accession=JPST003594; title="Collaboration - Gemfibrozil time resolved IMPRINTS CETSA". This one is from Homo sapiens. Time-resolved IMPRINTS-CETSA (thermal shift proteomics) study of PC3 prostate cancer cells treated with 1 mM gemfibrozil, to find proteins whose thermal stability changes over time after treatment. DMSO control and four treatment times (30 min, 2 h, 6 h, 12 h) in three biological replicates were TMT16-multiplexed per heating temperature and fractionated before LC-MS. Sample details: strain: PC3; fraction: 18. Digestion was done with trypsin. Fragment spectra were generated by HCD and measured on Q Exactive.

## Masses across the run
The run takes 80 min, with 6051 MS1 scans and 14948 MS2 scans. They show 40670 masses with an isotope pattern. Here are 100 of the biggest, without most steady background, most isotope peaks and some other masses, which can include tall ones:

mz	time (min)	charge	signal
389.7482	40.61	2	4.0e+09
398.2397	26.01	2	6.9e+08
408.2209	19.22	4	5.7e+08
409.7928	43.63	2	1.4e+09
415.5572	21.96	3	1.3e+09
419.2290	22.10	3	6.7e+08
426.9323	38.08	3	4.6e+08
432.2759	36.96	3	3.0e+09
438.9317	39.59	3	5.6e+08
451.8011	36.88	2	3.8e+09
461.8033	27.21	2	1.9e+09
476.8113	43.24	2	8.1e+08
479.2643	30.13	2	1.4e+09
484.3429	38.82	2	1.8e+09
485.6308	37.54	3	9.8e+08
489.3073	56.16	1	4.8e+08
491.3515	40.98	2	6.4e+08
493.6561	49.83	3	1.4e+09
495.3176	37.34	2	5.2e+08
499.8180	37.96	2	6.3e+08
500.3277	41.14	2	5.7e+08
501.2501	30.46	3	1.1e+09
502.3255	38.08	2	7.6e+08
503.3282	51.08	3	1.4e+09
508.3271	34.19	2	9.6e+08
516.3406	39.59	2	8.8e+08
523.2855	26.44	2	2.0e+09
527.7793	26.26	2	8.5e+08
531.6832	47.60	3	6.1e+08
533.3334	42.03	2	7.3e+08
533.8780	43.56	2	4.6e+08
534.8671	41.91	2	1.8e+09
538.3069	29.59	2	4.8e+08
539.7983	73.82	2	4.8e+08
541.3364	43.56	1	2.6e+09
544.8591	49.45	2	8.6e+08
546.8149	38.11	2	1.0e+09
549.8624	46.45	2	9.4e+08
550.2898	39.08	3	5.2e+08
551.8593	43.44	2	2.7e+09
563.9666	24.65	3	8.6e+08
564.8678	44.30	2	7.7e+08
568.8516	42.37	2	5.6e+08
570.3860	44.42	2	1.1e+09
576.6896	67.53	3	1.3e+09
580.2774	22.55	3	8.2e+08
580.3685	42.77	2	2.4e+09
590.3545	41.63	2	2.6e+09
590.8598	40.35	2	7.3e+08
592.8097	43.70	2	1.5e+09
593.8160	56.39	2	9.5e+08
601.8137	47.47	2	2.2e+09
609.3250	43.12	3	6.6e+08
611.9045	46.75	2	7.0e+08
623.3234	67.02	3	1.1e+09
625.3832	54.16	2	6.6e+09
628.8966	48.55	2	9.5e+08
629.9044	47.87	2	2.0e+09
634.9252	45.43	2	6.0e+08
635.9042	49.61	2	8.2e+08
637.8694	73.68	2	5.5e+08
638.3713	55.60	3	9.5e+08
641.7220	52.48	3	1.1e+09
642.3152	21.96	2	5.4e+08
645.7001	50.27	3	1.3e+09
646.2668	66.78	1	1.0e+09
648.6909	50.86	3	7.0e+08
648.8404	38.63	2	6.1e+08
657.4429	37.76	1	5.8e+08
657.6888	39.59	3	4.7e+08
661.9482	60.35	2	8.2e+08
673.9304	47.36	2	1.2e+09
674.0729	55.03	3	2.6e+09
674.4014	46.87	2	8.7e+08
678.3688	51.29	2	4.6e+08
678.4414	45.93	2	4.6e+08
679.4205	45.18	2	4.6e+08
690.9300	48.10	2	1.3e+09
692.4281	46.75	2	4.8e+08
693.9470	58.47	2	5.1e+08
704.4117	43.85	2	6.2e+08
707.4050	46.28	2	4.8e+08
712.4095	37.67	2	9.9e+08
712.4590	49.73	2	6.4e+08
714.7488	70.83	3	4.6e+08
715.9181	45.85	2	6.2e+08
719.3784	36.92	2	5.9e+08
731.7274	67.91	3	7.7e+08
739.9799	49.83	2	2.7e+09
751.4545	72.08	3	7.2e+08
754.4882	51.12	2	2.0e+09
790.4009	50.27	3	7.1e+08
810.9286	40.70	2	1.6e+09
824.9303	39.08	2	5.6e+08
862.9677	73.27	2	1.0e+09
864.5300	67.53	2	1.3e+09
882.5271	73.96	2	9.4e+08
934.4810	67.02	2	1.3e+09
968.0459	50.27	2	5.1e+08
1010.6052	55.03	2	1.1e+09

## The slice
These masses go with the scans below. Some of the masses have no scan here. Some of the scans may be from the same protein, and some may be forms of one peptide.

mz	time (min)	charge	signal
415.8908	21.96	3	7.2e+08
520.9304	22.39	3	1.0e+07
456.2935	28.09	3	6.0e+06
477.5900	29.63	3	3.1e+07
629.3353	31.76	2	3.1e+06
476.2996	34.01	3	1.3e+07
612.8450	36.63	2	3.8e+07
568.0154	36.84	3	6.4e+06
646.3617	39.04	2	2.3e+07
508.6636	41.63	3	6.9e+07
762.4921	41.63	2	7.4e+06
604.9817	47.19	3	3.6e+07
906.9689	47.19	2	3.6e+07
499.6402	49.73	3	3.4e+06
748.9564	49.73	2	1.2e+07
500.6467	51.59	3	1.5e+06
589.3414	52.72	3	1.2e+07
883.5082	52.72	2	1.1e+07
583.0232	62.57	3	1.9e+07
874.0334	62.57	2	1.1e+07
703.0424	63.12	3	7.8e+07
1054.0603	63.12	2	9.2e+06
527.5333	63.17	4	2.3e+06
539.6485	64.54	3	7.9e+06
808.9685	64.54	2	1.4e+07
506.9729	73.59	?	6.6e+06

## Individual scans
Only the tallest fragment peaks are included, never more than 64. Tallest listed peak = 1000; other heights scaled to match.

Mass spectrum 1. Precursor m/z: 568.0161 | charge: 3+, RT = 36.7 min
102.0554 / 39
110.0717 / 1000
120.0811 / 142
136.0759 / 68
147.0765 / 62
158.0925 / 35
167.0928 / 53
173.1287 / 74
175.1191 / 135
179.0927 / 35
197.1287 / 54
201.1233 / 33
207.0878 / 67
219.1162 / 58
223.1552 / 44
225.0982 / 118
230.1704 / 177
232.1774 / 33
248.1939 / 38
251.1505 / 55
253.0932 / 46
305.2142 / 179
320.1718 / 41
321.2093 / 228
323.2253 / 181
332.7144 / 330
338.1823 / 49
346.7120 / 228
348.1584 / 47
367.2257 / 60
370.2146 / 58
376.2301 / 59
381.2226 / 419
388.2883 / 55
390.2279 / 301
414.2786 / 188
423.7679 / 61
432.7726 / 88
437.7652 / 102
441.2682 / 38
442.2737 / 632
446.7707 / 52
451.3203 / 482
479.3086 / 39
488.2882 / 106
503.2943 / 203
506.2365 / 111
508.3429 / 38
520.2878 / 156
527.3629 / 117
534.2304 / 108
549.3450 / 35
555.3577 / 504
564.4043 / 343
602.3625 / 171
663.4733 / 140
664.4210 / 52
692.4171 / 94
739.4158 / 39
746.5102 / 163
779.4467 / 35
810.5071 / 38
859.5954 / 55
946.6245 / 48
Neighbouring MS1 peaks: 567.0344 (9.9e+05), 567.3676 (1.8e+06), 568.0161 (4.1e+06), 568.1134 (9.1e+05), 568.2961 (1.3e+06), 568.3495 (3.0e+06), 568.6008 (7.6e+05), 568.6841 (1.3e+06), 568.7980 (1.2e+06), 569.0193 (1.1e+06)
Peak annotations: 451.3203 -> y1 +K(+304.21), 564.4043 -> y2 +L, 663.4733 -> y3 +V, 810.5071 -> y4 +M(+15.99), 442.2737 -> b1 +(+304.21)-H, 555.3577 -> b2 +L, 692.4171 -> b3 +H, 346.7120 -> b3++, 779.4467 -> b4 +S, 390.2279 -> b4++, 446.7707 -> b5++ +I, 520.2878 -> b6++ +M(+15.99), 746.5102 -> y4-CH4SO, 859.5954 -> y5-CH4SO, 946.6245 -> y6-CH4SO, 381.2226 -> b4-H2O++, 437.7652 -> b5-H2O++, 414.2786 -> a1, 527.3629 -> a2, 664.4210 -> a3, 173.1287 -> internal-SI-CO, 201.1233 -> internal-SI, 207.0878 -> internal-HS-H2O, 223.1552 -> internal-LH-CO, 225.0982 -> internal-HS, 251.1505 -> internal-LH, 320.1718 -> internal-LHS-H2O, 338.1823 -> internal-LHS, 348.1584 -> internal-SIM(+15.99), 110.0717 -> immonium H, 305.2142 -> whole tag
Best candidate: (+304.21)-HLHSIM(+15.99)VLK(+304.21)
Match confidence: very high, 99%

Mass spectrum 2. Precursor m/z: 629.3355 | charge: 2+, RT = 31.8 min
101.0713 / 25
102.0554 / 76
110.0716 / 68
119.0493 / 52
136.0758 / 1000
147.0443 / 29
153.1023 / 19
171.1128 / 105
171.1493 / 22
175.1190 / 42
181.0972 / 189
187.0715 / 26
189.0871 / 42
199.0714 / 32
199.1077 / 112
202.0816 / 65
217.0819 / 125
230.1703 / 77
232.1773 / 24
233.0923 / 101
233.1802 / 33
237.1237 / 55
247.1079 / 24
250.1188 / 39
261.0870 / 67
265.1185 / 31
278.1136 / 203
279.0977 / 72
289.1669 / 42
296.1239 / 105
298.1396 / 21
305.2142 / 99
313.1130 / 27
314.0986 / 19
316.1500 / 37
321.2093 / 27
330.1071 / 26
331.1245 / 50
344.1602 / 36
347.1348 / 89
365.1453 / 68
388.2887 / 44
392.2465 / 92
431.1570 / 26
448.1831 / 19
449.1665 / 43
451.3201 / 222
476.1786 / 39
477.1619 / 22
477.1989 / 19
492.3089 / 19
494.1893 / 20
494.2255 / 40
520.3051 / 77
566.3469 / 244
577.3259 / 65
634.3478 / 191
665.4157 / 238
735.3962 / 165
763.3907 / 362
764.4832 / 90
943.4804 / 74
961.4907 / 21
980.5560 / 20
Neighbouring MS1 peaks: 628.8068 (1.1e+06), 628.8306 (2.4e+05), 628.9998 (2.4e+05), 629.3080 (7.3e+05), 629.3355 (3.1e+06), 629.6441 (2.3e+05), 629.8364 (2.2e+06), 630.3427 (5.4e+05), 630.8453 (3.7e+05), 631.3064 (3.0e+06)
Peak annotations: 451.3201 -> y1 +K(+304.21), 566.3469 -> y2 +D, 665.4157 -> y3 +V, 764.4832 -> y4 +V, 980.5560 -> y6 +SE, 278.1136 -> b2 +YN, 365.1453 -> b3 +S, 494.1893 -> b4 +E, 261.0870 -> b2-NH3, 347.1348 -> b3-H2O, 476.1786 -> b4-H2O, 477.1619 -> b4-NH3, 250.1188 -> a2, 189.0871 -> internal-SE-CO, 199.0714 -> internal-SE-H2O, 202.0816 -> internal-NS, 217.0819 -> internal-SE, 298.1396 -> internal-SEV-H2O, 313.1130 -> internal-NSE-H2O, 316.1500 -> internal-SEV, 331.1245 -> internal-NSE, 102.0554 -> immonium E, 136.0758 -> immonium Y, 305.2142 -> whole tag
Best candidate: YNSEVVDK(+304.21)
Match confidence: very high, 99%

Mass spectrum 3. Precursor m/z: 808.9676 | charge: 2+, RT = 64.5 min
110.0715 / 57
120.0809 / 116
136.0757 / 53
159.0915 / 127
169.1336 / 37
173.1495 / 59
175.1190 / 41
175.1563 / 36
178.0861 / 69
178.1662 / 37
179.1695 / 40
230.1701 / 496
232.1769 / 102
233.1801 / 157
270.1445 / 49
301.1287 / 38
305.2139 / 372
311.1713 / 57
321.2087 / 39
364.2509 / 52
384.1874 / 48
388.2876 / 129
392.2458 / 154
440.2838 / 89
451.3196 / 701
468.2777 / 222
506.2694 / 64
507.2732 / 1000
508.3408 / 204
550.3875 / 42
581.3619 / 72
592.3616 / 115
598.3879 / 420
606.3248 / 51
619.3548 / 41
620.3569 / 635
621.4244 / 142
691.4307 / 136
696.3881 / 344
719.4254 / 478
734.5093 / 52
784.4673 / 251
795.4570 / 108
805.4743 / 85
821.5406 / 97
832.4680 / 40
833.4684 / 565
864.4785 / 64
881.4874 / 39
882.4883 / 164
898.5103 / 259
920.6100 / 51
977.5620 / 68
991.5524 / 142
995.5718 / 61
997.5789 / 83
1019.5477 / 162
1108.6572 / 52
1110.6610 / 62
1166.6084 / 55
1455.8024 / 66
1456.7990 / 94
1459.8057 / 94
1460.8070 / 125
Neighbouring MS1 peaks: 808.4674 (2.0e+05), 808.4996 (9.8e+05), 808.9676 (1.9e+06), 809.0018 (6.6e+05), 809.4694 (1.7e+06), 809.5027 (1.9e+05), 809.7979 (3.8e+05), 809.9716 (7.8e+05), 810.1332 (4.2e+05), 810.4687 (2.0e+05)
Peak annotations: 451.3196 -> y1 +K(+304.21), 598.3879 -> y2 +F, 784.4673 -> y3 +W, 898.5103 -> y4 +N, 997.5789 -> y5 +V, 1110.6610 -> y6 +L, 392.2458 -> b1 +(+304.21)-S, 507.2732 -> b2 +D, 620.3569 -> b3 +L, 719.4254 -> b4 +V, 833.4684 -> b5 +N, 1019.5477 -> b6 +W, 1166.6084 -> b7 +F, 581.3619 -> y2-NH3, 881.4874 -> y4-NH3, 364.2509 -> a1, 592.3616 -> a3, 691.4307 -> a4, 805.4743 -> a5, 991.5524 -> a6, 301.1287 -> internal-NW, 120.0809 -> immonium F, 159.0915 -> immonium W, 305.2139 -> whole tag
Best candidate: (+304.21)-SDLVNWFK(+304.21)
Match confidence: very high, 99%

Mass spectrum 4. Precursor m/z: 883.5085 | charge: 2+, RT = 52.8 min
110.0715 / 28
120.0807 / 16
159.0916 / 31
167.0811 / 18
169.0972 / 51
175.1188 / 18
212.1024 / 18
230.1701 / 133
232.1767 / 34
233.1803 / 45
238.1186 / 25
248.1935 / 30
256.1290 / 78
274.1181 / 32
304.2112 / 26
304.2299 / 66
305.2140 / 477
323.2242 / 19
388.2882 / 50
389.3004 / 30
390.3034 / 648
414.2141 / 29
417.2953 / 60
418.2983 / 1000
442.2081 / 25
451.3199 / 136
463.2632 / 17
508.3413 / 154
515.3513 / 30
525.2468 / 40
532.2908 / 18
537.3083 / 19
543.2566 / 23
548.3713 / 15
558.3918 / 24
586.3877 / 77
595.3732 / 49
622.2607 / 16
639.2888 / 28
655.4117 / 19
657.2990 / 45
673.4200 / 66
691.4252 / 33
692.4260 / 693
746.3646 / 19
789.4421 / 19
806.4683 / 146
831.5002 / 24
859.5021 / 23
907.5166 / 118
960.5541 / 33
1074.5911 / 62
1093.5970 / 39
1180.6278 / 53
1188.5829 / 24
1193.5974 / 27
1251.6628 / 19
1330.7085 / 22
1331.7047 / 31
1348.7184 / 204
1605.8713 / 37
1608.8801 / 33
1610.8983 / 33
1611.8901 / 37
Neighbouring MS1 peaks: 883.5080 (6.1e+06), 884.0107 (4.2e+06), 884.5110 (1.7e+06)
Peak annotations: 451.3199 -> y1 +K(+304.21), 508.3413 -> y2 +G, 595.3732 -> y3 +S, 692.4260 -> y4 +P, 806.4683 -> y5 +N, 907.5166 -> y6 +T, 1093.5970 -> y7 +W, 1180.6278 -> y8 +S, 1251.6628 -> y9 +A, 1348.7184 -> y10 +P, 418.2983 -> b1 +(+304.21)-I, 515.3513 -> b2 +P, 586.3877 -> b3 +A, 673.4200 -> b4 +S, 859.5021 -> b5 +W, 960.5541 -> b6 +T, 1074.5911 -> b7 +N, 789.4421 -> y5-NH3, 1330.7085 -> y10-H2O, 655.4117 -> b4-H2O, 390.3034 -> a1, 558.3918 -> a3, 831.5002 -> a5, 169.0972 -> internal-PA, 212.1024 -> internal-NP, 238.1186 -> internal-PAS-H2O, 256.1290 -> internal-PAS, 274.1181 -> internal-SW, 442.2081 -> internal-PASW, 543.2566 -> internal-PASWT, 657.2990 -> internal-PASWTN, 159.0916 -> immonium W, 305.2140 -> whole tag, 1331.7047 -> y10-H2O iso1
Best candidate: (+304.21)-IPASWTNPSGK(+304.21)
Match confidence: very high, 99%

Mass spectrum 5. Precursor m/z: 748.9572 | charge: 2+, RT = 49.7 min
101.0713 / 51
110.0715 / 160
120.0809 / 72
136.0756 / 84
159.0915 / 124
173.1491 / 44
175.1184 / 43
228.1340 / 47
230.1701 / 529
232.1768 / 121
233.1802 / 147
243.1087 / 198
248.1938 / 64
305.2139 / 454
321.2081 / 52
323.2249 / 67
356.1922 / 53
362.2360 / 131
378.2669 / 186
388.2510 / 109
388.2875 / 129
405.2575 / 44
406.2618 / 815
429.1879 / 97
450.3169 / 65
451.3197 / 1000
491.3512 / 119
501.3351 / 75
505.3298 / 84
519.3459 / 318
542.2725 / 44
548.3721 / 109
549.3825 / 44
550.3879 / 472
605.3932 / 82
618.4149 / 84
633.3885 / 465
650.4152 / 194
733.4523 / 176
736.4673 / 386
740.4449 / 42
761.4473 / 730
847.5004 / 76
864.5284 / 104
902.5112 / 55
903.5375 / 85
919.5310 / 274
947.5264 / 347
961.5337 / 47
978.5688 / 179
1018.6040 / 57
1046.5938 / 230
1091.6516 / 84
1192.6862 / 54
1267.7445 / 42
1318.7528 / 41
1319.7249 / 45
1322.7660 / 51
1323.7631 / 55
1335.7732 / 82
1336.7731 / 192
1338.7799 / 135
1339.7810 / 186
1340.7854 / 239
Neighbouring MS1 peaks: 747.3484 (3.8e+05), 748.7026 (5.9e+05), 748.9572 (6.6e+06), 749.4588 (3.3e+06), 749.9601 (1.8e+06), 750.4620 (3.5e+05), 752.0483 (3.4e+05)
Peak annotations: 451.3197 -> y1 +K(+304.21), 550.3879 -> y2 +V, 736.4673 -> y3 +W, 864.5284 -> y4 +Q, 978.5688 -> y5 +N, 1091.6516 -> y6 +I, 406.2618 -> b1 +(+304.21)-T, 519.3459 -> b2 +I, 633.3885 -> b3 +N, 761.4473 -> b4 +Q, 947.5264 -> b5 +W, 1046.5938 -> b6 +V, 847.5004 -> y4-NH3, 961.5337 -> y5-NH3, 501.3351 -> b2-H2O, 378.2669 -> a1, 491.3512 -> a2, 605.3932 -> a3, 733.4523 -> a4, 919.5310 -> a5, 1018.6040 -> a6, 740.4449 -> precursor-NH3++, 228.1340 -> internal-IN, 243.1087 -> internal-NQ, 356.1922 -> internal-INQ, 429.1879 -> internal-NQW, 542.2725 -> internal-INQW, 101.0713 -> immonium Q, 159.0915 -> immonium W, 305.2139 -> whole tag
Best candidate: (+304.21)-TINQWVK(+304.21)
Match confidence: very high, 99%

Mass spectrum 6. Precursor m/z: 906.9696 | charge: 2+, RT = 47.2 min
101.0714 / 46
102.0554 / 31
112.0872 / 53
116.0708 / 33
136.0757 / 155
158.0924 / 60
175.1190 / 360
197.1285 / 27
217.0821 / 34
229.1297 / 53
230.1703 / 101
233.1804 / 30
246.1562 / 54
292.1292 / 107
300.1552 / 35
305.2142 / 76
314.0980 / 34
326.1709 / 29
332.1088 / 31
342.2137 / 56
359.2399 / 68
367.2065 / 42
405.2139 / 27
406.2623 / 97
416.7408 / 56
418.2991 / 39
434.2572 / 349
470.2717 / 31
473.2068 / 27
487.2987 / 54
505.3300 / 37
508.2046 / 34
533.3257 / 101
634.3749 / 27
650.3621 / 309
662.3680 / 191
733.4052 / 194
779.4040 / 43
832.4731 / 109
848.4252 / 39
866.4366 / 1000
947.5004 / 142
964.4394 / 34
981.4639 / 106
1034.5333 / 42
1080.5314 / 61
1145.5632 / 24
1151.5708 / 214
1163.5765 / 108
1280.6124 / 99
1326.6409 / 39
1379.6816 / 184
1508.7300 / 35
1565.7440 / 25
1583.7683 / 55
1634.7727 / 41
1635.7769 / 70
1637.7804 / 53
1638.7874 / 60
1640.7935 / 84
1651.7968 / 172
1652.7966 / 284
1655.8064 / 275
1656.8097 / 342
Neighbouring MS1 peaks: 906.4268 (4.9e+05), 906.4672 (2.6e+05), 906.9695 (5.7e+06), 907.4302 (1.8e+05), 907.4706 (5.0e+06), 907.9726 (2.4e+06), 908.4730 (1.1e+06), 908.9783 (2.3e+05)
Peak annotations: 175.1190 -> y1 +R, 246.1562 -> y2 +A, 359.2399 -> y3 +L, 487.2987 -> y4 +Q, 650.3621 -> y5 +Y, 779.4040 -> y6 +E, 866.4366 -> y7 +S, 981.4639 -> y8 +D, 1080.5314 -> y9 +V, 1151.5708 -> y10 +A, 1280.6124 -> y11 +E, 1379.6816 -> y12 +V, 434.2572 -> b1 +(+304.21)-E, 533.3257 -> b2 +V, 662.3680 -> b3 +E, 733.4052 -> b4 +A, 832.4731 -> b5 +V, 947.5004 -> b6 +D, 1034.5333 -> b7 +S, 1163.5765 -> b8 +E, 1326.6409 -> b9 +Y, 158.0924 -> y1-NH3, 229.1297 -> y2-NH3, 342.2137 -> y3-NH3, 470.2717 -> y4-NH3, 848.4252 -> y7-H2O, 964.4394 -> y8-NH3, 1145.5632 -> b8-H2O, 406.2623 -> a1, 505.3300 -> a2, 634.3749 -> a3, 217.0821 -> internal-SE, 292.1292 -> internal-YQ, 300.1552 -> internal-VEA, 314.0980 -> internal-DSE-H2O, 332.1088 -> internal-DSE, 405.2139 -> internal-YQL, 508.2046 -> internal-SEYQ, 101.0714 -> immonium Q, 102.0554 -> immonium E, 112.0872 -> immonium R-NH3, 136.0757 -> immonium Y, 305.2142 -> whole tag
Best candidate: (+304.21)-EVEAVDSEYQLAR
Match confidence: very high, 99%

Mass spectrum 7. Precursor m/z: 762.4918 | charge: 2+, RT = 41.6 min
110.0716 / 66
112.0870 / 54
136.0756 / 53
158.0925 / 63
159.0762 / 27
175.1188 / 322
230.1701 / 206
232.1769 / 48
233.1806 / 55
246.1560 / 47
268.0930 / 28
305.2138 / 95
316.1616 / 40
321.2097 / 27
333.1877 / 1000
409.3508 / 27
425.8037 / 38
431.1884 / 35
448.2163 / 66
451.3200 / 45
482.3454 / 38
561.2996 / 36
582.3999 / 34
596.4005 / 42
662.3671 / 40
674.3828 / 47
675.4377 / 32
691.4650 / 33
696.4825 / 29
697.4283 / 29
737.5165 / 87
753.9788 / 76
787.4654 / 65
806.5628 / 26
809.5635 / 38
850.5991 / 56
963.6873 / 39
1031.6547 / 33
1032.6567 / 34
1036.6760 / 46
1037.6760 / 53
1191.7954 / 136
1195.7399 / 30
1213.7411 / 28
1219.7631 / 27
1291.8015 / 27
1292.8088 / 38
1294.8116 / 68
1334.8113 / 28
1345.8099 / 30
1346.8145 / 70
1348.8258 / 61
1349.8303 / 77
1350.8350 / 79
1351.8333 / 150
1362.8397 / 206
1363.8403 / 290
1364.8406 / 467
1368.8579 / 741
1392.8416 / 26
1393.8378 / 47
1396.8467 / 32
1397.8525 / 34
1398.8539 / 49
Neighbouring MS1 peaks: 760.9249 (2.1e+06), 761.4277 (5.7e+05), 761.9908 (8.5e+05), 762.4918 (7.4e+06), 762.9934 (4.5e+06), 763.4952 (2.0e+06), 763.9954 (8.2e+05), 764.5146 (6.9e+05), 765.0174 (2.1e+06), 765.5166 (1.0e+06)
Peak annotations: 175.1188 -> y1 +R, 246.1560 -> y2 +A, 333.1877 -> y3 +S, 448.2163 -> y4 +D, 561.2996 -> y5 +L, 674.3828 -> y6 +I, 787.4654 -> y7 +L, 737.5165 -> b1 +(+304.21)-K(+304.21), 850.5991 -> b2 +L, 963.6873 -> b3 +I, 1191.7954 -> b5 +LD, 596.4005 -> b5++, 675.4377 -> b7++ +SA, 158.0925 -> y1-NH3, 316.1616 -> y3-NH3, 431.1884 -> y4-NH3, 753.9788 -> precursor-NH3++, 112.0870 -> immonium R-NH3, 305.2138 -> whole tag
Best candidate: (+304.21)-K(+304.21)LILDSAR
Match confidence: very high, 99%

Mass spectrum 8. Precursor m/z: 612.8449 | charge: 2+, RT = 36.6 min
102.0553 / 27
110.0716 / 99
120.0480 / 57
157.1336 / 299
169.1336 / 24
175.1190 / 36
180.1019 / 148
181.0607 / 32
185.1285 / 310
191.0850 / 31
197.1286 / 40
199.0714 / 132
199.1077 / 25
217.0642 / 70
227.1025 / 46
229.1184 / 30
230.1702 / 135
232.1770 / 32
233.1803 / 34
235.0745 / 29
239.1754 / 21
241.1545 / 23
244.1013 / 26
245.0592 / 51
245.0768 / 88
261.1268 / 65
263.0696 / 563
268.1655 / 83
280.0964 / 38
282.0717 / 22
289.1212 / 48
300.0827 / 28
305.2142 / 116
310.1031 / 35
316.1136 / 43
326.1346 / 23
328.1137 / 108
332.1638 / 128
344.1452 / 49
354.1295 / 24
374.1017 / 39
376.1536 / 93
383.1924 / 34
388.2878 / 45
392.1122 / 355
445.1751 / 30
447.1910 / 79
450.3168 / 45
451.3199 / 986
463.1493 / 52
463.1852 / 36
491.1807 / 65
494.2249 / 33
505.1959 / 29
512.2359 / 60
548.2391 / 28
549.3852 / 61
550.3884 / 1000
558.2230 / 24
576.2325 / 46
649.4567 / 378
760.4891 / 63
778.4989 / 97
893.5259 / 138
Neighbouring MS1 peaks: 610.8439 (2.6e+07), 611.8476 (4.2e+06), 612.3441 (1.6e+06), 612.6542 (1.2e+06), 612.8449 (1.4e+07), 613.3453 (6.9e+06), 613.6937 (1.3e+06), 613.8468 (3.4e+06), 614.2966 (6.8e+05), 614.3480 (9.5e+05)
Peak annotations: 451.3199 -> y1 +K(+304.21), 550.3884 -> y2 +V, 392.1122 -> b3 +(+42.01)-M(+15.99)SD, 491.1807 -> b4 +V, 328.1137 -> b3-CH4SO, 374.1017 -> b3-H2O, 463.1852 -> a4, 305.2142 -> whole tag
Best candidate: (+42.01)-M(+15.99)SDVAIVK(+304.21)
Match confidence: very low, 35%
Alternatives: another sequence or form (moderate, 65%)

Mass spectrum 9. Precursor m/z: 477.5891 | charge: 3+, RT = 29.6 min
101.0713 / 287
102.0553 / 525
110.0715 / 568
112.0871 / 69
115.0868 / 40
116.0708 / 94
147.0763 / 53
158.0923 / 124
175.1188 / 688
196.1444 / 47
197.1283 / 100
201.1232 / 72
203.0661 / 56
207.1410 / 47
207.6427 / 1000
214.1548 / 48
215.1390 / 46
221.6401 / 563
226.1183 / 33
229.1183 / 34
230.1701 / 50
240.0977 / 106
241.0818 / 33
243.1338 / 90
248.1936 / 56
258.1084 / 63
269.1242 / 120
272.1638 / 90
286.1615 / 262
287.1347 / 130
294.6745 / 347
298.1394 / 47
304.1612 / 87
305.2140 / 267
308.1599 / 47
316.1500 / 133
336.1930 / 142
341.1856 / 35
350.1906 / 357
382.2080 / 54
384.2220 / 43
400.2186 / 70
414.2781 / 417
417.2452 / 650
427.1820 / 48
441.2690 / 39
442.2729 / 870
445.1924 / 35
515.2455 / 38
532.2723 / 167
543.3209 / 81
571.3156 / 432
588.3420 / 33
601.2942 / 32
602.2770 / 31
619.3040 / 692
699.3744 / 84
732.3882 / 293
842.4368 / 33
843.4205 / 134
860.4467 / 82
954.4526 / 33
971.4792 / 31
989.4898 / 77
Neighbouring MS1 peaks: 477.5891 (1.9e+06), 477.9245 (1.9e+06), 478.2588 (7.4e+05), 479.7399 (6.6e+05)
Peak annotations: 175.1188 -> y1 +R, 304.1612 -> y2 +E, 417.2452 -> y3 +L, 532.2723 -> y4 +D, 619.3040 -> y5 +S, 732.3882 -> y6 +I, 860.4467 -> y7 +Q, 989.4898 -> y8 +E, 442.2729 -> b1 +(+304.21)-H, 221.6401 -> b1++, 571.3156 -> b2 +E, 286.1615 -> b2++, 699.3744 -> b3 +Q, 350.1906 -> b3++, 158.0923 -> y1-NH3, 287.1347 -> y2-NH3, 400.2186 -> y3-NH3, 515.2455 -> y4-NH3, 601.2942 -> y5-H2O, 602.2770 -> y5-NH3, 842.4368 -> y7-H2O, 843.4205 -> y7-NH3, 971.4792 -> y8-H2O, 341.1856 -> b3-H2O++, 414.2781 -> a1, 543.3209 -> a2, 201.1232 -> internal-IS, 203.0661 -> internal-SD, 215.1390 -> internal-LE-CO, 229.1183 -> internal-DL, 240.0977 -> internal-EQ-H2O, 243.1338 -> internal-LE, 258.1084 -> internal-EQ, 298.1394 -> internal-ISD-H2O, 316.1500 -> internal-ISD, 445.1924 -> internal-SDLE, 101.0713 -> immonium Q, 102.0553 -> immonium E, 110.0715 -> immonium H, 112.0871 -> immonium R-NH3, 305.2140 -> whole tag
Best candidate: (+304.21)-HEQISDLER
Match confidence: very high, 99%

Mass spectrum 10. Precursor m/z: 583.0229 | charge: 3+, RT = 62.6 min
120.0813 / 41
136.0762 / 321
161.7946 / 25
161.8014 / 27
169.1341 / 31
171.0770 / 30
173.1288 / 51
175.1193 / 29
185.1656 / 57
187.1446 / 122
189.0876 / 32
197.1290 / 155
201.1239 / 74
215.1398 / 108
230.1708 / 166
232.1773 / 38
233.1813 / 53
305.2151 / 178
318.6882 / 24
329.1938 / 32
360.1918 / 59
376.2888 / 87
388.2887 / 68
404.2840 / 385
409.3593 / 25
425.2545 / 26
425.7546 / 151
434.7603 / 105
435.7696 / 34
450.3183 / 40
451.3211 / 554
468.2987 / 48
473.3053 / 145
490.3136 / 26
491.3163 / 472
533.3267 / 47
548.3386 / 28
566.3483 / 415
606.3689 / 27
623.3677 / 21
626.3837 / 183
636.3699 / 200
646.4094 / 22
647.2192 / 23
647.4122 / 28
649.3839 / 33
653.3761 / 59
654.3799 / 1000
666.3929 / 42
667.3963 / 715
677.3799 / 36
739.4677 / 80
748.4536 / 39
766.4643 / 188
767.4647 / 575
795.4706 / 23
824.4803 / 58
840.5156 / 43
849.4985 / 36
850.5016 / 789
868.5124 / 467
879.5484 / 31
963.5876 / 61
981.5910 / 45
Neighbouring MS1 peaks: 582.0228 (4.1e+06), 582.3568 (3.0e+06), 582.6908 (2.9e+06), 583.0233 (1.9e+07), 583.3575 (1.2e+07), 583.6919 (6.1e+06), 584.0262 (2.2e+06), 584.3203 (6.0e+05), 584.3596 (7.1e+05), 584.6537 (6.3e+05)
Peak annotations: 451.3211 -> y1 +K(+304.21), 566.3483 -> y2 +D, 667.3963 -> y3 +T, 766.4643 -> y4 +V, 879.5484 -> y5 +L, 404.2840 -> b1 +(+304.21)-V, 491.3163 -> b2 +S, 654.3799 -> b3 +Y, 767.4647 -> b4 +L, 868.5124 -> b5 +T, 981.5910 -> b6 +L, 548.3386 -> y2-H2O, 649.3839 -> y3-H2O, 748.4536 -> y4-H2O, 473.3053 -> b2-H2O, 636.3699 -> b3-H2O, 850.5016 -> b5-H2O, 963.5876 -> b6-H2O, 376.2888 -> a1, 626.3837 -> a3, 739.4677 -> a4, 840.5156 -> a5, 173.1288 -> internal-VT-CO, 187.1446 -> internal-LT-CO, 197.1290 -> internal-LT-H2O, 201.1239 -> internal-VT, 215.1398 -> internal-LT, 136.0762 -> immonium Y, 305.2151 -> whole tag
Best candidate: (+304.21)-VSYLTLVTDK(+304.21)
Match confidence: very high, 99%

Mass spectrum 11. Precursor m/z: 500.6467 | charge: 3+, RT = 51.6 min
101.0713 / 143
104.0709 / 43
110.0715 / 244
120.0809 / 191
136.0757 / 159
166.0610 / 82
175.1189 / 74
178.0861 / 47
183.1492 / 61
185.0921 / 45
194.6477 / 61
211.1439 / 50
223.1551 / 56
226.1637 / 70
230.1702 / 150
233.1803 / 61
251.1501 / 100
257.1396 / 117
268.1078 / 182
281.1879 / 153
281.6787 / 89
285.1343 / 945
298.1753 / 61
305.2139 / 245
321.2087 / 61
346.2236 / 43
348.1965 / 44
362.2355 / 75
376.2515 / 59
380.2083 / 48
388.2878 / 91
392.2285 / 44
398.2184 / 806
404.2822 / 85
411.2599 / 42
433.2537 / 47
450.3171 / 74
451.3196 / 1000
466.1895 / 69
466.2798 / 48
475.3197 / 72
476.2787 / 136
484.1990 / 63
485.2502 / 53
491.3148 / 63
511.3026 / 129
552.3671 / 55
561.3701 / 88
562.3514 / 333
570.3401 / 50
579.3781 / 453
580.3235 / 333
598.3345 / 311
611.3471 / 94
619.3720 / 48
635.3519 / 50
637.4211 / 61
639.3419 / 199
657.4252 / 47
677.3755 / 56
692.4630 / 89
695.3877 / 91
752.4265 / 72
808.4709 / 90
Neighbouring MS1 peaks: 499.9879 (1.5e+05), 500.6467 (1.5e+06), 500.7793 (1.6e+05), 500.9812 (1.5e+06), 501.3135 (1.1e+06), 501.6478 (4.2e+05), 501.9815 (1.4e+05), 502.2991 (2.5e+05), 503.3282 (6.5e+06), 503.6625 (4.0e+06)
Peak annotations: 451.3196 -> y1 +K(+304.21), 226.1637 -> y1++, 579.3781 -> y2 +Q, 692.4630 -> y3 +I, 285.1343 -> b2 +FH, 398.2184 -> b3 +L, 511.3026 -> b4 +I, 598.3345 -> b5 +S, 695.3877 -> b6 +P, 348.1965 -> b6++, 808.4709 -> b7 +L, 561.3701 -> y2-H2O, 562.3514 -> y2-NH3, 281.6787 -> y2-NH3++, 380.2083 -> b3-H2O, 580.3235 -> b5-H2O, 677.3755 -> b6-H2O, 257.1396 -> a2, 570.3401 -> a5, 183.1492 -> internal-PL-CO, 185.0921 -> internal-SP, 211.1439 -> internal-PL, 223.1551 -> internal-HL-CO, 251.1501 -> internal-HL, 298.1753 -> internal-ISP, 411.2599 -> internal-LISP, 101.0713 -> immonium Q, 110.0715 -> immonium H, 120.0809 -> immonium F, 305.2139 -> whole tag
Best candidate: FHLISPLIQK(+304.21)
Match confidence: very high, 99%

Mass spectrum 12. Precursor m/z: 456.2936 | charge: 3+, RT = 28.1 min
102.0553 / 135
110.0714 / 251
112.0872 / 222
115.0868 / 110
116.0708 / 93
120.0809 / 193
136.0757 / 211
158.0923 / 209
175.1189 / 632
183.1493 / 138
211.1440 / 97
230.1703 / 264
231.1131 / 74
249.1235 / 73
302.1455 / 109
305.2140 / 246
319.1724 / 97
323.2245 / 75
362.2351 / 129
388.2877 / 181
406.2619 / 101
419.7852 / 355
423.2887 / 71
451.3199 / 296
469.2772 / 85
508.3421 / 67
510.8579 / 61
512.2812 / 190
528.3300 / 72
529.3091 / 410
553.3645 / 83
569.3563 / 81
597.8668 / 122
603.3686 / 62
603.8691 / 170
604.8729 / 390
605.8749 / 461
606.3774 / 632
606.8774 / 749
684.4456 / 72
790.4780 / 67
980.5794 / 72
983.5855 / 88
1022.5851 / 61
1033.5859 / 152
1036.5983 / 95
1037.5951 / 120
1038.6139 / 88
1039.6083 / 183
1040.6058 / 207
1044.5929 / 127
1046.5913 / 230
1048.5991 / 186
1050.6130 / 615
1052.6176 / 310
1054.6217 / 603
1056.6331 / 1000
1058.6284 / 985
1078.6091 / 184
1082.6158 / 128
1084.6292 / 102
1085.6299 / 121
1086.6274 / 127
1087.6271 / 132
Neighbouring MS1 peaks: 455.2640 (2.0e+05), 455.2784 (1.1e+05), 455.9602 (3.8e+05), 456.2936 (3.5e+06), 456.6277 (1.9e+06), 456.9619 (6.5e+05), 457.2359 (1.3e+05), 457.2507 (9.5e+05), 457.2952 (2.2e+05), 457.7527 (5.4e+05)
Peak annotations: 175.1189 -> y1 +R, 319.1724 -> y3 +GS, 529.3091 -> y5 +PL, 406.2619 -> b1 +(+304.21)-T, 419.7852 -> b2++ +K(+304.21), 553.3645 -> b5++ +PLG, 158.0923 -> y1-NH3, 302.1455 -> y3-NH3, 512.2812 -> y5-NH3, 112.0872 -> immonium R-NH3, 305.2140 -> whole tag
Best candidate: (+304.21)-TK(+304.21)PLGSR
Match confidence: very high, 98%

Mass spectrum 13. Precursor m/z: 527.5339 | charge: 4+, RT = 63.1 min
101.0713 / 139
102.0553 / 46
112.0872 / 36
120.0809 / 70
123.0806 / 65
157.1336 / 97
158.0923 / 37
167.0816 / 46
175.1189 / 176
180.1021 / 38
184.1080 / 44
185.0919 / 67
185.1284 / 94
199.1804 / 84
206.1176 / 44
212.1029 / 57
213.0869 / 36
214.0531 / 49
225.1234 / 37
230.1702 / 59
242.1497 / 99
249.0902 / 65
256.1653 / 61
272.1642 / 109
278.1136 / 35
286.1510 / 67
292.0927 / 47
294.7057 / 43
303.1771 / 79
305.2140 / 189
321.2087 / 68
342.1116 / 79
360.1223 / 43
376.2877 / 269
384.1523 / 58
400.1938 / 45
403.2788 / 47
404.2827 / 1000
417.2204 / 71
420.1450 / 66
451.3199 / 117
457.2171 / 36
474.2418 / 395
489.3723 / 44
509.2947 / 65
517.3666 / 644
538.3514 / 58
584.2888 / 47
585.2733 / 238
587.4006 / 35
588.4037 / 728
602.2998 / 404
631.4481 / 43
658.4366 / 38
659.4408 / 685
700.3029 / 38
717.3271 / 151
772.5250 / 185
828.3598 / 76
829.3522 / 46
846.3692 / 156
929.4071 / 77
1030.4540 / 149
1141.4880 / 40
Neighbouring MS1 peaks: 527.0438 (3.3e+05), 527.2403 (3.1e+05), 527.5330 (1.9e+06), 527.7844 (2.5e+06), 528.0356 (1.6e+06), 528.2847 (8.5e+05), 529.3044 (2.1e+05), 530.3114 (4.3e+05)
Peak annotations: 175.1189 -> y1 +R, 303.1771 -> y2 +Q, 417.2204 -> y3 +N, 474.2418 -> y4 +G, 602.2998 -> y5 +Q, 717.3271 -> y6 +D, 846.3692 -> y7 +E, 404.2827 -> b1 +(+304.21)-V, 517.3666 -> b2 +I, 588.4037 -> b3 +A, 659.4408 -> b4 +A, 772.5250 -> b5 +L, 158.0923 -> y1-NH3, 286.1510 -> y2-NH3, 400.1938 -> y3-NH3, 457.2171 -> y4-NH3, 585.2733 -> y5-NH3, 700.3029 -> y6-NH3, 828.3598 -> y7-H2O, 929.4071 -> y8-CH4SO, 1030.4540 -> y9-CH4SO, 376.2877 -> a1, 489.3723 -> a2, 631.4481 -> a4, 157.1336 -> internal-IA-CO, 185.1284 -> internal-IA, 242.1497 -> internal-LQ, 249.0902 -> internal-TM(+15.99), 256.1653 -> internal-IAA, 101.0713 -> immonium Q, 102.0553 -> immonium E, 112.0872 -> immonium R-NH3, 305.2140 -> whole tag
Best candidate: (+304.21)-VIAALLQTM(+15.99)EDQGNQR
Match confidence: very high, 99%

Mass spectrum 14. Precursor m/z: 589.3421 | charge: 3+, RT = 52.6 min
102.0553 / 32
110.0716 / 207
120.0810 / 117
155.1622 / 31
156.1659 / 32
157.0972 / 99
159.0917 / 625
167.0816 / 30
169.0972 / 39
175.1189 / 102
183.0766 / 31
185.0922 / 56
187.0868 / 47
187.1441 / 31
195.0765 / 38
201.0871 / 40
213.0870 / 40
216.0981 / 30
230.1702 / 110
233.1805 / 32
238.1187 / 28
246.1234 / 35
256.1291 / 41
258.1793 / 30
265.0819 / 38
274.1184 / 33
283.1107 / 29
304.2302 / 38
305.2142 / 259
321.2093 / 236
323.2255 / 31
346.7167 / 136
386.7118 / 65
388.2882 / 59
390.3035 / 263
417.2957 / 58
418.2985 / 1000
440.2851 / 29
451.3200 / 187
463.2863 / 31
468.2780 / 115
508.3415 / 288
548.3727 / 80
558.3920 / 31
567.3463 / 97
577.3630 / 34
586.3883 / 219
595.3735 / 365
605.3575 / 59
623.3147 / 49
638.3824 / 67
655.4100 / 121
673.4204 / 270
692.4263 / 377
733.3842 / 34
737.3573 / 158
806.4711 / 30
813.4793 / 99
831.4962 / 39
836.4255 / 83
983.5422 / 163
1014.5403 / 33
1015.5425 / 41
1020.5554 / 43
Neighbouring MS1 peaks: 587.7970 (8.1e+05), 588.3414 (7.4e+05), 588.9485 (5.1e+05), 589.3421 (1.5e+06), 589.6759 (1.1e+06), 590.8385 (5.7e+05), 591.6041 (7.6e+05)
The same neutral mass as scan 4, at another charge and at about the same time. The peaks in common include that scan's b1, b3, b4, y1, y2, y3, y4 and y5.
Peak annotations: 451.3200 -> y1 +K(+304.21), 508.3415 -> y2 +G, 595.3735 -> y3 +S, 692.4263 -> y4 +P, 346.7167 -> y4++, 806.4711 -> y5 +N, 418.2985 -> b1 +(+304.21)-I, 586.3883 -> b3 +PA, 673.4204 -> b4 +S, 577.3630 -> y3-H2O, 655.4100 -> b4-H2O, 390.3035 -> a1, 558.3920 -> a3, 157.0972 -> internal-PS-CO, 167.0816 -> internal-PS-H2O, 169.0972 -> internal-PA, 185.0922 -> internal-PS, 216.0981 -> internal-TN, 238.1187 -> internal-PAS-H2O, 246.1234 -> internal-SW-CO, 256.1291 -> internal-PAS, 274.1184 -> internal-SW, 159.0917 -> immonium W, 305.2142 -> whole tag
Best candidate: (+304.21)-IPASWTNPSGK(+304.21)
Match confidence: very high, 99%

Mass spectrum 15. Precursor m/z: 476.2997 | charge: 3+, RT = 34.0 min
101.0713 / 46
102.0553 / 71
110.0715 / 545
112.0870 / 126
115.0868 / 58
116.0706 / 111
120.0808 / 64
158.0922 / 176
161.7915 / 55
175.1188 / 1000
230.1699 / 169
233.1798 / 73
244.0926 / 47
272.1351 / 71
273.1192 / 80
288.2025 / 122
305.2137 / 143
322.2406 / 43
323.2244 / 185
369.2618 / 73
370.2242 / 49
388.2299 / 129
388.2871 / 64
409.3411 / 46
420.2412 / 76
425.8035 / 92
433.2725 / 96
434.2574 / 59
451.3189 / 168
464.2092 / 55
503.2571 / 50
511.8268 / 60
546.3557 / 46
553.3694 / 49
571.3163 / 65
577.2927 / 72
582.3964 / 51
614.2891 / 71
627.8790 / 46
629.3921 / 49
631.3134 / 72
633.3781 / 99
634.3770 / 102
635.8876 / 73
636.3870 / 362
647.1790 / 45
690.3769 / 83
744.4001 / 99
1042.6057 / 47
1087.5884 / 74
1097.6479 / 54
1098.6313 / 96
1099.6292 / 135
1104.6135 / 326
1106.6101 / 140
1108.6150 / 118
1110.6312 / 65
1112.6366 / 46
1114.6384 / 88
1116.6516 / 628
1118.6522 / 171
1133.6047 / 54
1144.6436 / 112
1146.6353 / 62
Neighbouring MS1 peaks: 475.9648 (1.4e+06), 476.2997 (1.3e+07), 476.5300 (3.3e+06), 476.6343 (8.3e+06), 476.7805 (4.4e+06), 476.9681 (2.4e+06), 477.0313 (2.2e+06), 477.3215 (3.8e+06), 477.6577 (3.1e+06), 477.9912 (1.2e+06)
Peak annotations: 175.1188 -> y1 +R, 464.2092 -> y4 +SSD, 577.2927 -> y5 +I, 690.3769 -> y6 +I, 369.2618 -> b1++ +(+304.21)-K(+304.21), 425.8035 -> b2++ +I, 158.0922 -> y1-NH3, 272.1351 -> y2-H2O, 273.1192 -> y2-NH3, 112.0870 -> immonium R-NH3, 305.2137 -> whole tag
Best candidate: (+304.21)-K(+304.21)IISSDR
Match confidence: high, 90%

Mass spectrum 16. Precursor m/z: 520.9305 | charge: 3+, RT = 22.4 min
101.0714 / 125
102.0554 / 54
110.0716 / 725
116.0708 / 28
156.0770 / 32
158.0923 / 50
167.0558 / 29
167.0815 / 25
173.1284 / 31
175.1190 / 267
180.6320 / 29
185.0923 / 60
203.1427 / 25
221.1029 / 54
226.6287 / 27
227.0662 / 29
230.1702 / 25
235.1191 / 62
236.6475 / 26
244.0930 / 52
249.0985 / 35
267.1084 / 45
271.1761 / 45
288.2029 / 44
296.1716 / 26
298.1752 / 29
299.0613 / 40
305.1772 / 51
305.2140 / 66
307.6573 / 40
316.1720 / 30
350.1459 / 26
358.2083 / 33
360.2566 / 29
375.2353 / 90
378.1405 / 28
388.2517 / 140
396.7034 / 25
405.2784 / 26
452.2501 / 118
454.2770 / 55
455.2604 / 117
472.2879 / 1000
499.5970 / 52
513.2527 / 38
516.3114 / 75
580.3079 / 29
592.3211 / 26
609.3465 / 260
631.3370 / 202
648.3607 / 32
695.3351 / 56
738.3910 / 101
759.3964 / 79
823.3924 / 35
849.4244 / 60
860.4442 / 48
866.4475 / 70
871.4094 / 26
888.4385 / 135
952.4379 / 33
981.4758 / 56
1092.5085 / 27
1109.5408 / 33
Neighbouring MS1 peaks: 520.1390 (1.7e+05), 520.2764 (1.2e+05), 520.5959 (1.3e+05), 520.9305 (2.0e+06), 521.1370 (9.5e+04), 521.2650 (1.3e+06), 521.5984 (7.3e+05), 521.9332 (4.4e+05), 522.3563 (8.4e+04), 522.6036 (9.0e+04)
Peak annotations: 175.1190 -> y1 +R, 288.2029 -> y2 +I, 375.2353 -> y3 +S, 472.2879 -> y4 +P, 236.6475 -> y4++, 609.3465 -> y5 +H, 305.1772 -> y5++, 738.3910 -> y6 +E, 866.4475 -> y7 +Q, 981.4758 -> y8 +D, 1109.5408 -> y9 +Q, 452.2501 -> b1 +(+304.21)-M(+15.99), 580.3079 -> b2 +Q, 695.3351 -> b3 +D, 823.3924 -> b4 +Q, 952.4379 -> b5 +E, 158.0923 -> y1-NH3, 271.1761 -> y2-NH3, 358.2083 -> y3-NH3, 454.2770 -> y4-H2O, 455.2604 -> y4-NH3, 592.3211 -> y5-NH3, 296.1716 -> y5-H2O++, 849.4244 -> y7-NH3, 1092.5085 -> y9-NH3, 516.3114 -> b2-CH4SO, 631.3370 -> b3-CH4SO, 759.3964 -> b4-CH4SO, 888.4385 -> b5-CH4SO, 499.5970 -> precursor-CH4SO+++, 167.0815 -> internal-PS-H2O, 185.0923 -> internal-PS, 235.1191 -> internal-HP, 244.0930 -> internal-QD, 249.0985 -> internal-EH-H2O, 267.1084 -> internal-EH, 298.1752 -> internal-PSI, 101.0714 -> immonium Q, 102.0554 -> immonium E, 110.0716 -> immonium H, 305.2140 -> whole tag
Best candidate: (+304.21)-M(+15.99)QDQEHPSIR
Match confidence: very high, 99%

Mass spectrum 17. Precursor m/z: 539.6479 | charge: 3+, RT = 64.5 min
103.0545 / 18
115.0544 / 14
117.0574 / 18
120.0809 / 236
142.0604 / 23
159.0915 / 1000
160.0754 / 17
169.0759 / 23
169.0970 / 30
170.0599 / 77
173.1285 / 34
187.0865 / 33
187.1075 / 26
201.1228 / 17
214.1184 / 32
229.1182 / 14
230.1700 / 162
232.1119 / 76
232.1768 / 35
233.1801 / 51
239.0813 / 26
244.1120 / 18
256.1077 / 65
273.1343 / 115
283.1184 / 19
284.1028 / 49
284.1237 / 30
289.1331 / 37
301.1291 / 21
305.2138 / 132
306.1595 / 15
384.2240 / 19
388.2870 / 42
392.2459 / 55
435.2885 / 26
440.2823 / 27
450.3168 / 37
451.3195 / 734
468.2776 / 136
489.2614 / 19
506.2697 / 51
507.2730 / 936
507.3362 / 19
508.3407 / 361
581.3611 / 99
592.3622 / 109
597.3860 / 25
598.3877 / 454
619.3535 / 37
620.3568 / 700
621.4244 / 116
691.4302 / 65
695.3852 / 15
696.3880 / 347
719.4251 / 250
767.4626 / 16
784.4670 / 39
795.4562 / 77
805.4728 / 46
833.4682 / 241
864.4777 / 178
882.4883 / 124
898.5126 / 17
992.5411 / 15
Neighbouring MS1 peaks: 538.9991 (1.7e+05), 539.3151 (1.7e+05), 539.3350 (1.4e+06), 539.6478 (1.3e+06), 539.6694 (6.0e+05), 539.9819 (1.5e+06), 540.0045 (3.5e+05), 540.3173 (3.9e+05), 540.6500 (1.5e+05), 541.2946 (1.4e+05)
Same neutral mass as scan 3, at another charge and at about the same time. Recurring here: scan 3's b2, b3, b4, b5, y1, y2, y3 and y4.
Peak annotations: 451.3195 -> y1 +K(+304.21), 598.3877 -> y2 +F, 784.4670 -> y3 +W, 898.5126 -> y4 +N, 392.2459 -> b1 +(+304.21)-S, 507.2730 -> b2 +D, 620.3568 -> b3 +L, 719.4251 -> b4 +V, 833.4682 -> b5 +N, 581.3611 -> y2-NH3, 384.2240 -> y3-NH3++, 489.2614 -> b2-H2O, 592.3622 -> a3, 691.4302 -> a4, 805.4728 -> a5, 201.1228 -> internal-DL-CO, 214.1184 -> internal-VN, 229.1182 -> internal-DL, 273.1343 -> internal-NW-CO, 301.1291 -> internal-NW, 120.0809 -> immonium F, 159.0915 -> immonium W, 305.2138 -> whole tag
Best candidate: (+304.21)-SDLVNWFK(+304.21)
Match confidence: very high, 99%
Apparently also in the isolation window: (+304.21)-YLDVSILGK(+304.21), 3+, precursor 539.34. Ions: 508.3407 -> y2, 621.4244 -> y3, 696.3880 -> b3, 795.4562 -> b4, 882.4883 -> b5

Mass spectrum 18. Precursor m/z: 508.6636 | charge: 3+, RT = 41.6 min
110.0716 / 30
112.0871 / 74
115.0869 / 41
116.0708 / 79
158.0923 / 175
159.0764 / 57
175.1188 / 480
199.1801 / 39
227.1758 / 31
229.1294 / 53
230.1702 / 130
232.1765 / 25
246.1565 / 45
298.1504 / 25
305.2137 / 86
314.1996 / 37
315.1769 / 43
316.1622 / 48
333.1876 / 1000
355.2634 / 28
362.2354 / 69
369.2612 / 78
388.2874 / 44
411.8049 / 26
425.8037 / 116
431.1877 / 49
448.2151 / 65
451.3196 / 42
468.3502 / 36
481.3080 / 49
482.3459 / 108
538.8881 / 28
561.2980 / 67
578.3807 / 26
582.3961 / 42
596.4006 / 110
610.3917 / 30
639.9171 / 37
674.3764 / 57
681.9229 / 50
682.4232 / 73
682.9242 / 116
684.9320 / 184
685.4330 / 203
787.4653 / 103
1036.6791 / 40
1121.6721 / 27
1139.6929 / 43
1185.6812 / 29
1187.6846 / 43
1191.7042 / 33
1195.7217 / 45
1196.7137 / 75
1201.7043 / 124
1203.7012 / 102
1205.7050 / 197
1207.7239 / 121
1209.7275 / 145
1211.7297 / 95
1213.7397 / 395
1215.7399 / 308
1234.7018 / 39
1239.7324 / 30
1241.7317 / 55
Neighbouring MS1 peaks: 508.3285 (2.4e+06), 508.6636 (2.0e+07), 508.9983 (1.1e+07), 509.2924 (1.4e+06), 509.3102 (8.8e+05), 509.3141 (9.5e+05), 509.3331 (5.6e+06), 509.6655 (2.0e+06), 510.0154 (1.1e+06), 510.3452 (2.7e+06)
Same neutral mass as scan 7, in a different charge state and at about the same time. Shared peaks include scan 7's b5++, y1, y2, y3, y4, y5, y6 and y7.
Peak annotations: 175.1188 -> y1 +R, 246.1565 -> y2 +A, 333.1876 -> y3 +S, 448.2151 -> y4 +D, 561.2980 -> y5 +L, 674.3764 -> y6 +I, 787.4653 -> y7 +L, 369.2612 -> b1++ +(+304.21)-K(+304.21), 425.8037 -> b2++ +L, 482.3459 -> b3++ +I, 538.8881 -> b4++ +L, 596.4006 -> b5++ +D, 639.9171 -> b6++ +S, 158.0923 -> y1-NH3, 229.1294 -> y2-NH3, 315.1769 -> y3-H2O, 316.1622 -> y3-NH3, 431.1877 -> y4-NH3, 159.0764 -> internal-SA, 199.1801 -> internal-LI-CO, 227.1758 -> internal-LI, 112.0871 -> immonium R-NH3, 305.2137 -> whole tag
Best candidate: (+304.21)-K(+304.21)LILDSAR
Match confidence: very high, 99%

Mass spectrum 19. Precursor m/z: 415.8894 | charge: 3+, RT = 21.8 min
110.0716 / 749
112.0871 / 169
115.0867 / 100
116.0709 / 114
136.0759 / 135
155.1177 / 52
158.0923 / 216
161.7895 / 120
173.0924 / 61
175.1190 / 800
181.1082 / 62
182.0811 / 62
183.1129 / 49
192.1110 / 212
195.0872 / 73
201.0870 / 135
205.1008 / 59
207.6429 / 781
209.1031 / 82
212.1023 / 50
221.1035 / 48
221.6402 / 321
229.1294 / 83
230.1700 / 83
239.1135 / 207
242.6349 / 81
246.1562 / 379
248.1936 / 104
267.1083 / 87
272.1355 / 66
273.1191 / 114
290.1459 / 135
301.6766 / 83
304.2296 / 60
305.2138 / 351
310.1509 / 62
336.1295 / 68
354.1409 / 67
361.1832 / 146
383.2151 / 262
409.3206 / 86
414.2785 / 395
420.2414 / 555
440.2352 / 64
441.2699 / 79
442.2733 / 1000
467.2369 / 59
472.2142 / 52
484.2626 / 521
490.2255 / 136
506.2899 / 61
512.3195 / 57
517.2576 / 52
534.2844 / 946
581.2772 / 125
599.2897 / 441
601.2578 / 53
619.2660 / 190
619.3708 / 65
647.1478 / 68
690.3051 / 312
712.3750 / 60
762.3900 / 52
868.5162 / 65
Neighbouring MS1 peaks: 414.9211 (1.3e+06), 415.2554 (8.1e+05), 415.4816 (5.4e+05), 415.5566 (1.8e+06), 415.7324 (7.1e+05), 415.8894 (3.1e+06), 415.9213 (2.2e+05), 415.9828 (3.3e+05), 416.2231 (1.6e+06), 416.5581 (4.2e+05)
Peak annotations: 175.1190 -> y1 +R, 246.1562 -> y2 +A, 383.2151 -> y3 +H, 192.1110 -> y3++, 484.2626 -> y4 +T, 242.6349 -> y4++, 599.2897 -> y5 +D, 712.3750 -> y6 +I, 420.2414 -> b1 +(+304.21)-N(+0.98), 534.2844 -> b2 +N, 762.3900 -> b4 +ID, 158.0923 -> y1-NH3, 229.1294 -> y2-NH3, 467.2369 -> y4-NH3, 581.2772 -> y5-H2O, 517.2576 -> b2-NH3, 506.2899 -> a2, 619.3708 -> a3, 181.1082 -> internal-HA-CO, 209.1031 -> internal-HA, 221.1035 -> internal-TH-H2O, 239.1135 -> internal-TH, 310.1509 -> internal-THA, 336.1295 -> internal-DTH-H2O, 354.1409 -> internal-DTH, 110.0716 -> immonium H, 112.0871 -> immonium R-NH3, 305.2138 -> whole tag
Best candidate: (+304.21)-N(+0.98)NIDTHAR
Match confidence: very high, 98%

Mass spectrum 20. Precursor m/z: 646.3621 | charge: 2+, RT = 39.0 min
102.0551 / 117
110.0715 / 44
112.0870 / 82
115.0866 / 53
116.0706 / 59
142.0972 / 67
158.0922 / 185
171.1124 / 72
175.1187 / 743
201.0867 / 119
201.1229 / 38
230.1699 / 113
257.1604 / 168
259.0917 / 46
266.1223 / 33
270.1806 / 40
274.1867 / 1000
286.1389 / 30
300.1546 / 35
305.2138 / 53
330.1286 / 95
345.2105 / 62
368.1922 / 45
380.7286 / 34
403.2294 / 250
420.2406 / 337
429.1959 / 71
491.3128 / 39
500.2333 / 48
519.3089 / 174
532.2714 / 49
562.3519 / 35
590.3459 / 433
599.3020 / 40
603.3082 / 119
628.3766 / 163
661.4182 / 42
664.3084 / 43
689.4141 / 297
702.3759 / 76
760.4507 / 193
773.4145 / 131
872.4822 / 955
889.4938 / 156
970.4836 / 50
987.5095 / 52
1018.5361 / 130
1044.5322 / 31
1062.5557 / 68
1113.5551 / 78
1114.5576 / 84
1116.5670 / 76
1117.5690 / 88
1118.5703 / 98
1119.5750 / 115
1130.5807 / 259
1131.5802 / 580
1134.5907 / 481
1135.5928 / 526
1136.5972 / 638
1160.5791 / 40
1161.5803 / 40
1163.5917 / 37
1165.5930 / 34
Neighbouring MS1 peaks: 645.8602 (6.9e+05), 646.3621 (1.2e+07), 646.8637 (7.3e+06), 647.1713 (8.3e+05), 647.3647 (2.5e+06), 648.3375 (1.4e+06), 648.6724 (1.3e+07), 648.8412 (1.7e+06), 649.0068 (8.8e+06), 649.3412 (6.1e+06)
Peak annotations: 175.1187 -> y1 +R, 274.1867 -> y2 +V, 403.2294 -> y3 +E, 532.2714 -> y4 +E, 603.3082 -> y5 +A, 702.3759 -> y6 +V, 773.4145 -> y7 +A, 872.4822 -> y8 +V, 420.2406 -> b1 +(+304.21)-D, 519.3089 -> b2 +V, 590.3459 -> b3 +A, 689.4141 -> b4 +V, 760.4507 -> b5 +A, 889.4938 -> b6 +E, 1018.5361 -> b7 +E, 158.0922 -> y1-NH3, 257.1604 -> y2-NH3, 491.3128 -> a2, 562.3519 -> a3, 661.4182 -> a4, 171.1124 -> internal-VA, 201.0867 -> internal-AE, 259.0917 -> internal-EE, 270.1806 -> internal-VAV, 300.1546 -> internal-VAE, 330.1286 -> internal-AEE, 429.1959 -> internal-VAEE, 102.0551 -> immonium E, 112.0870 -> immonium R-NH3, 305.2138 -> whole tag
Best candidate: (+304.21)-DVAVAEEVR
Match confidence: very high, 99%

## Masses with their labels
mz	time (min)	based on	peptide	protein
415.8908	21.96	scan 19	(+304.21)-N(+0.98)NIDTHAR	NRDC
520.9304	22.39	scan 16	(+304.21)-M(+15.99)QDQEHPSIR	IPO5
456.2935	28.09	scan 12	(+304.21)-TK(+304.21)PLGSR	TPP2
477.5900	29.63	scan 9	(+304.21)-HEQISDLER	TPP2
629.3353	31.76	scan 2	YNSEVVDK(+304.21)	NRDC
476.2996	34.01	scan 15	(+304.21)-K(+304.21)IISSDR	XRCC6 (or a close relative)
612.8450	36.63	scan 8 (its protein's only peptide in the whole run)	(+42.01)-M(+15.99)SDVAIVK(+304.21) (only a guess)	AKT1, if the peptide is right (rests on one peptide)
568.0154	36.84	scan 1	(+304.21)-HLHSIM(+15.99)VLK(+304.21)	IPO5
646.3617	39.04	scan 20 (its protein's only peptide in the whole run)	(+304.21)-DVAVAEEVR	FBLIM1 (rests on one peptide)
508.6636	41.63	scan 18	(+304.21)-K(+304.21)LILDSAR	TKT
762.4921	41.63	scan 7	(+304.21)-K(+304.21)LILDSAR	TKT
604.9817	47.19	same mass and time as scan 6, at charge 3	(+304.21)-EVEAVDSEYQLAR	NRDC
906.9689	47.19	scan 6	(+304.21)-EVEAVDSEYQLAR	NRDC
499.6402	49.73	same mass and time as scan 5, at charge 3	(+304.21)-TINQWVK(+304.21)	SERPINB1
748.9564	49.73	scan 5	(+304.21)-TINQWVK(+304.21)	SERPINB1
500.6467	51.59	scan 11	FHLISPLIQK(+304.21)	NRDC
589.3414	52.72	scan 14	(+304.21)-IPASWTNPSGK(+304.21)	TPP2
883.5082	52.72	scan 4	(+304.21)-IPASWTNPSGK(+304.21)	TPP2
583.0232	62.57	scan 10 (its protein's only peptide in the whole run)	(+304.21)-VSYLTLVTDK(+304.21)	ATG5 (rests on one peptide)
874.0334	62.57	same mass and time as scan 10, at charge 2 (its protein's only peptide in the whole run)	(+304.21)-VSYLTLVTDK(+304.21)	ATG5 (rests on one peptide)
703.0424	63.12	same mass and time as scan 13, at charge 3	(+304.21)-VIAALLQTM(+15.99)EDQGNQR	IPO5
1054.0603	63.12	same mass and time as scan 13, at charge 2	(+304.21)-VIAALLQTM(+15.99)EDQGNQR	IPO5
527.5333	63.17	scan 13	(+304.21)-VIAALLQTM(+15.99)EDQGNQR	IPO5
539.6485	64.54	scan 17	(+304.21)-SDLVNWFK(+304.21)	NRDC
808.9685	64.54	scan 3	(+304.21)-SDLVNWFK(+304.21)	NRDC
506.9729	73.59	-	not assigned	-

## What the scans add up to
- Scans 1, 13 and 16: 3 peptides of Importin-5 (IPO5, O00410). These scans cover residues 181-190, 442-457 and 488-496 of its 1097 residues.
- Scans 2, 3, 6, 11, 17 and 19: 5 peptides of Nardilysin (NRDC, O43847). These scans cover residues 307-319, 358-365, 708-717, 986-993 and 1066-1073 of its 1151 residues.
- Scans 4, 9, 12 and 14: 3 peptides of Tripeptidyl-peptidase 2 (TPP2, P29144). These scans cover residues 99-109, 804-810 and 894-902 of its 1249 residues.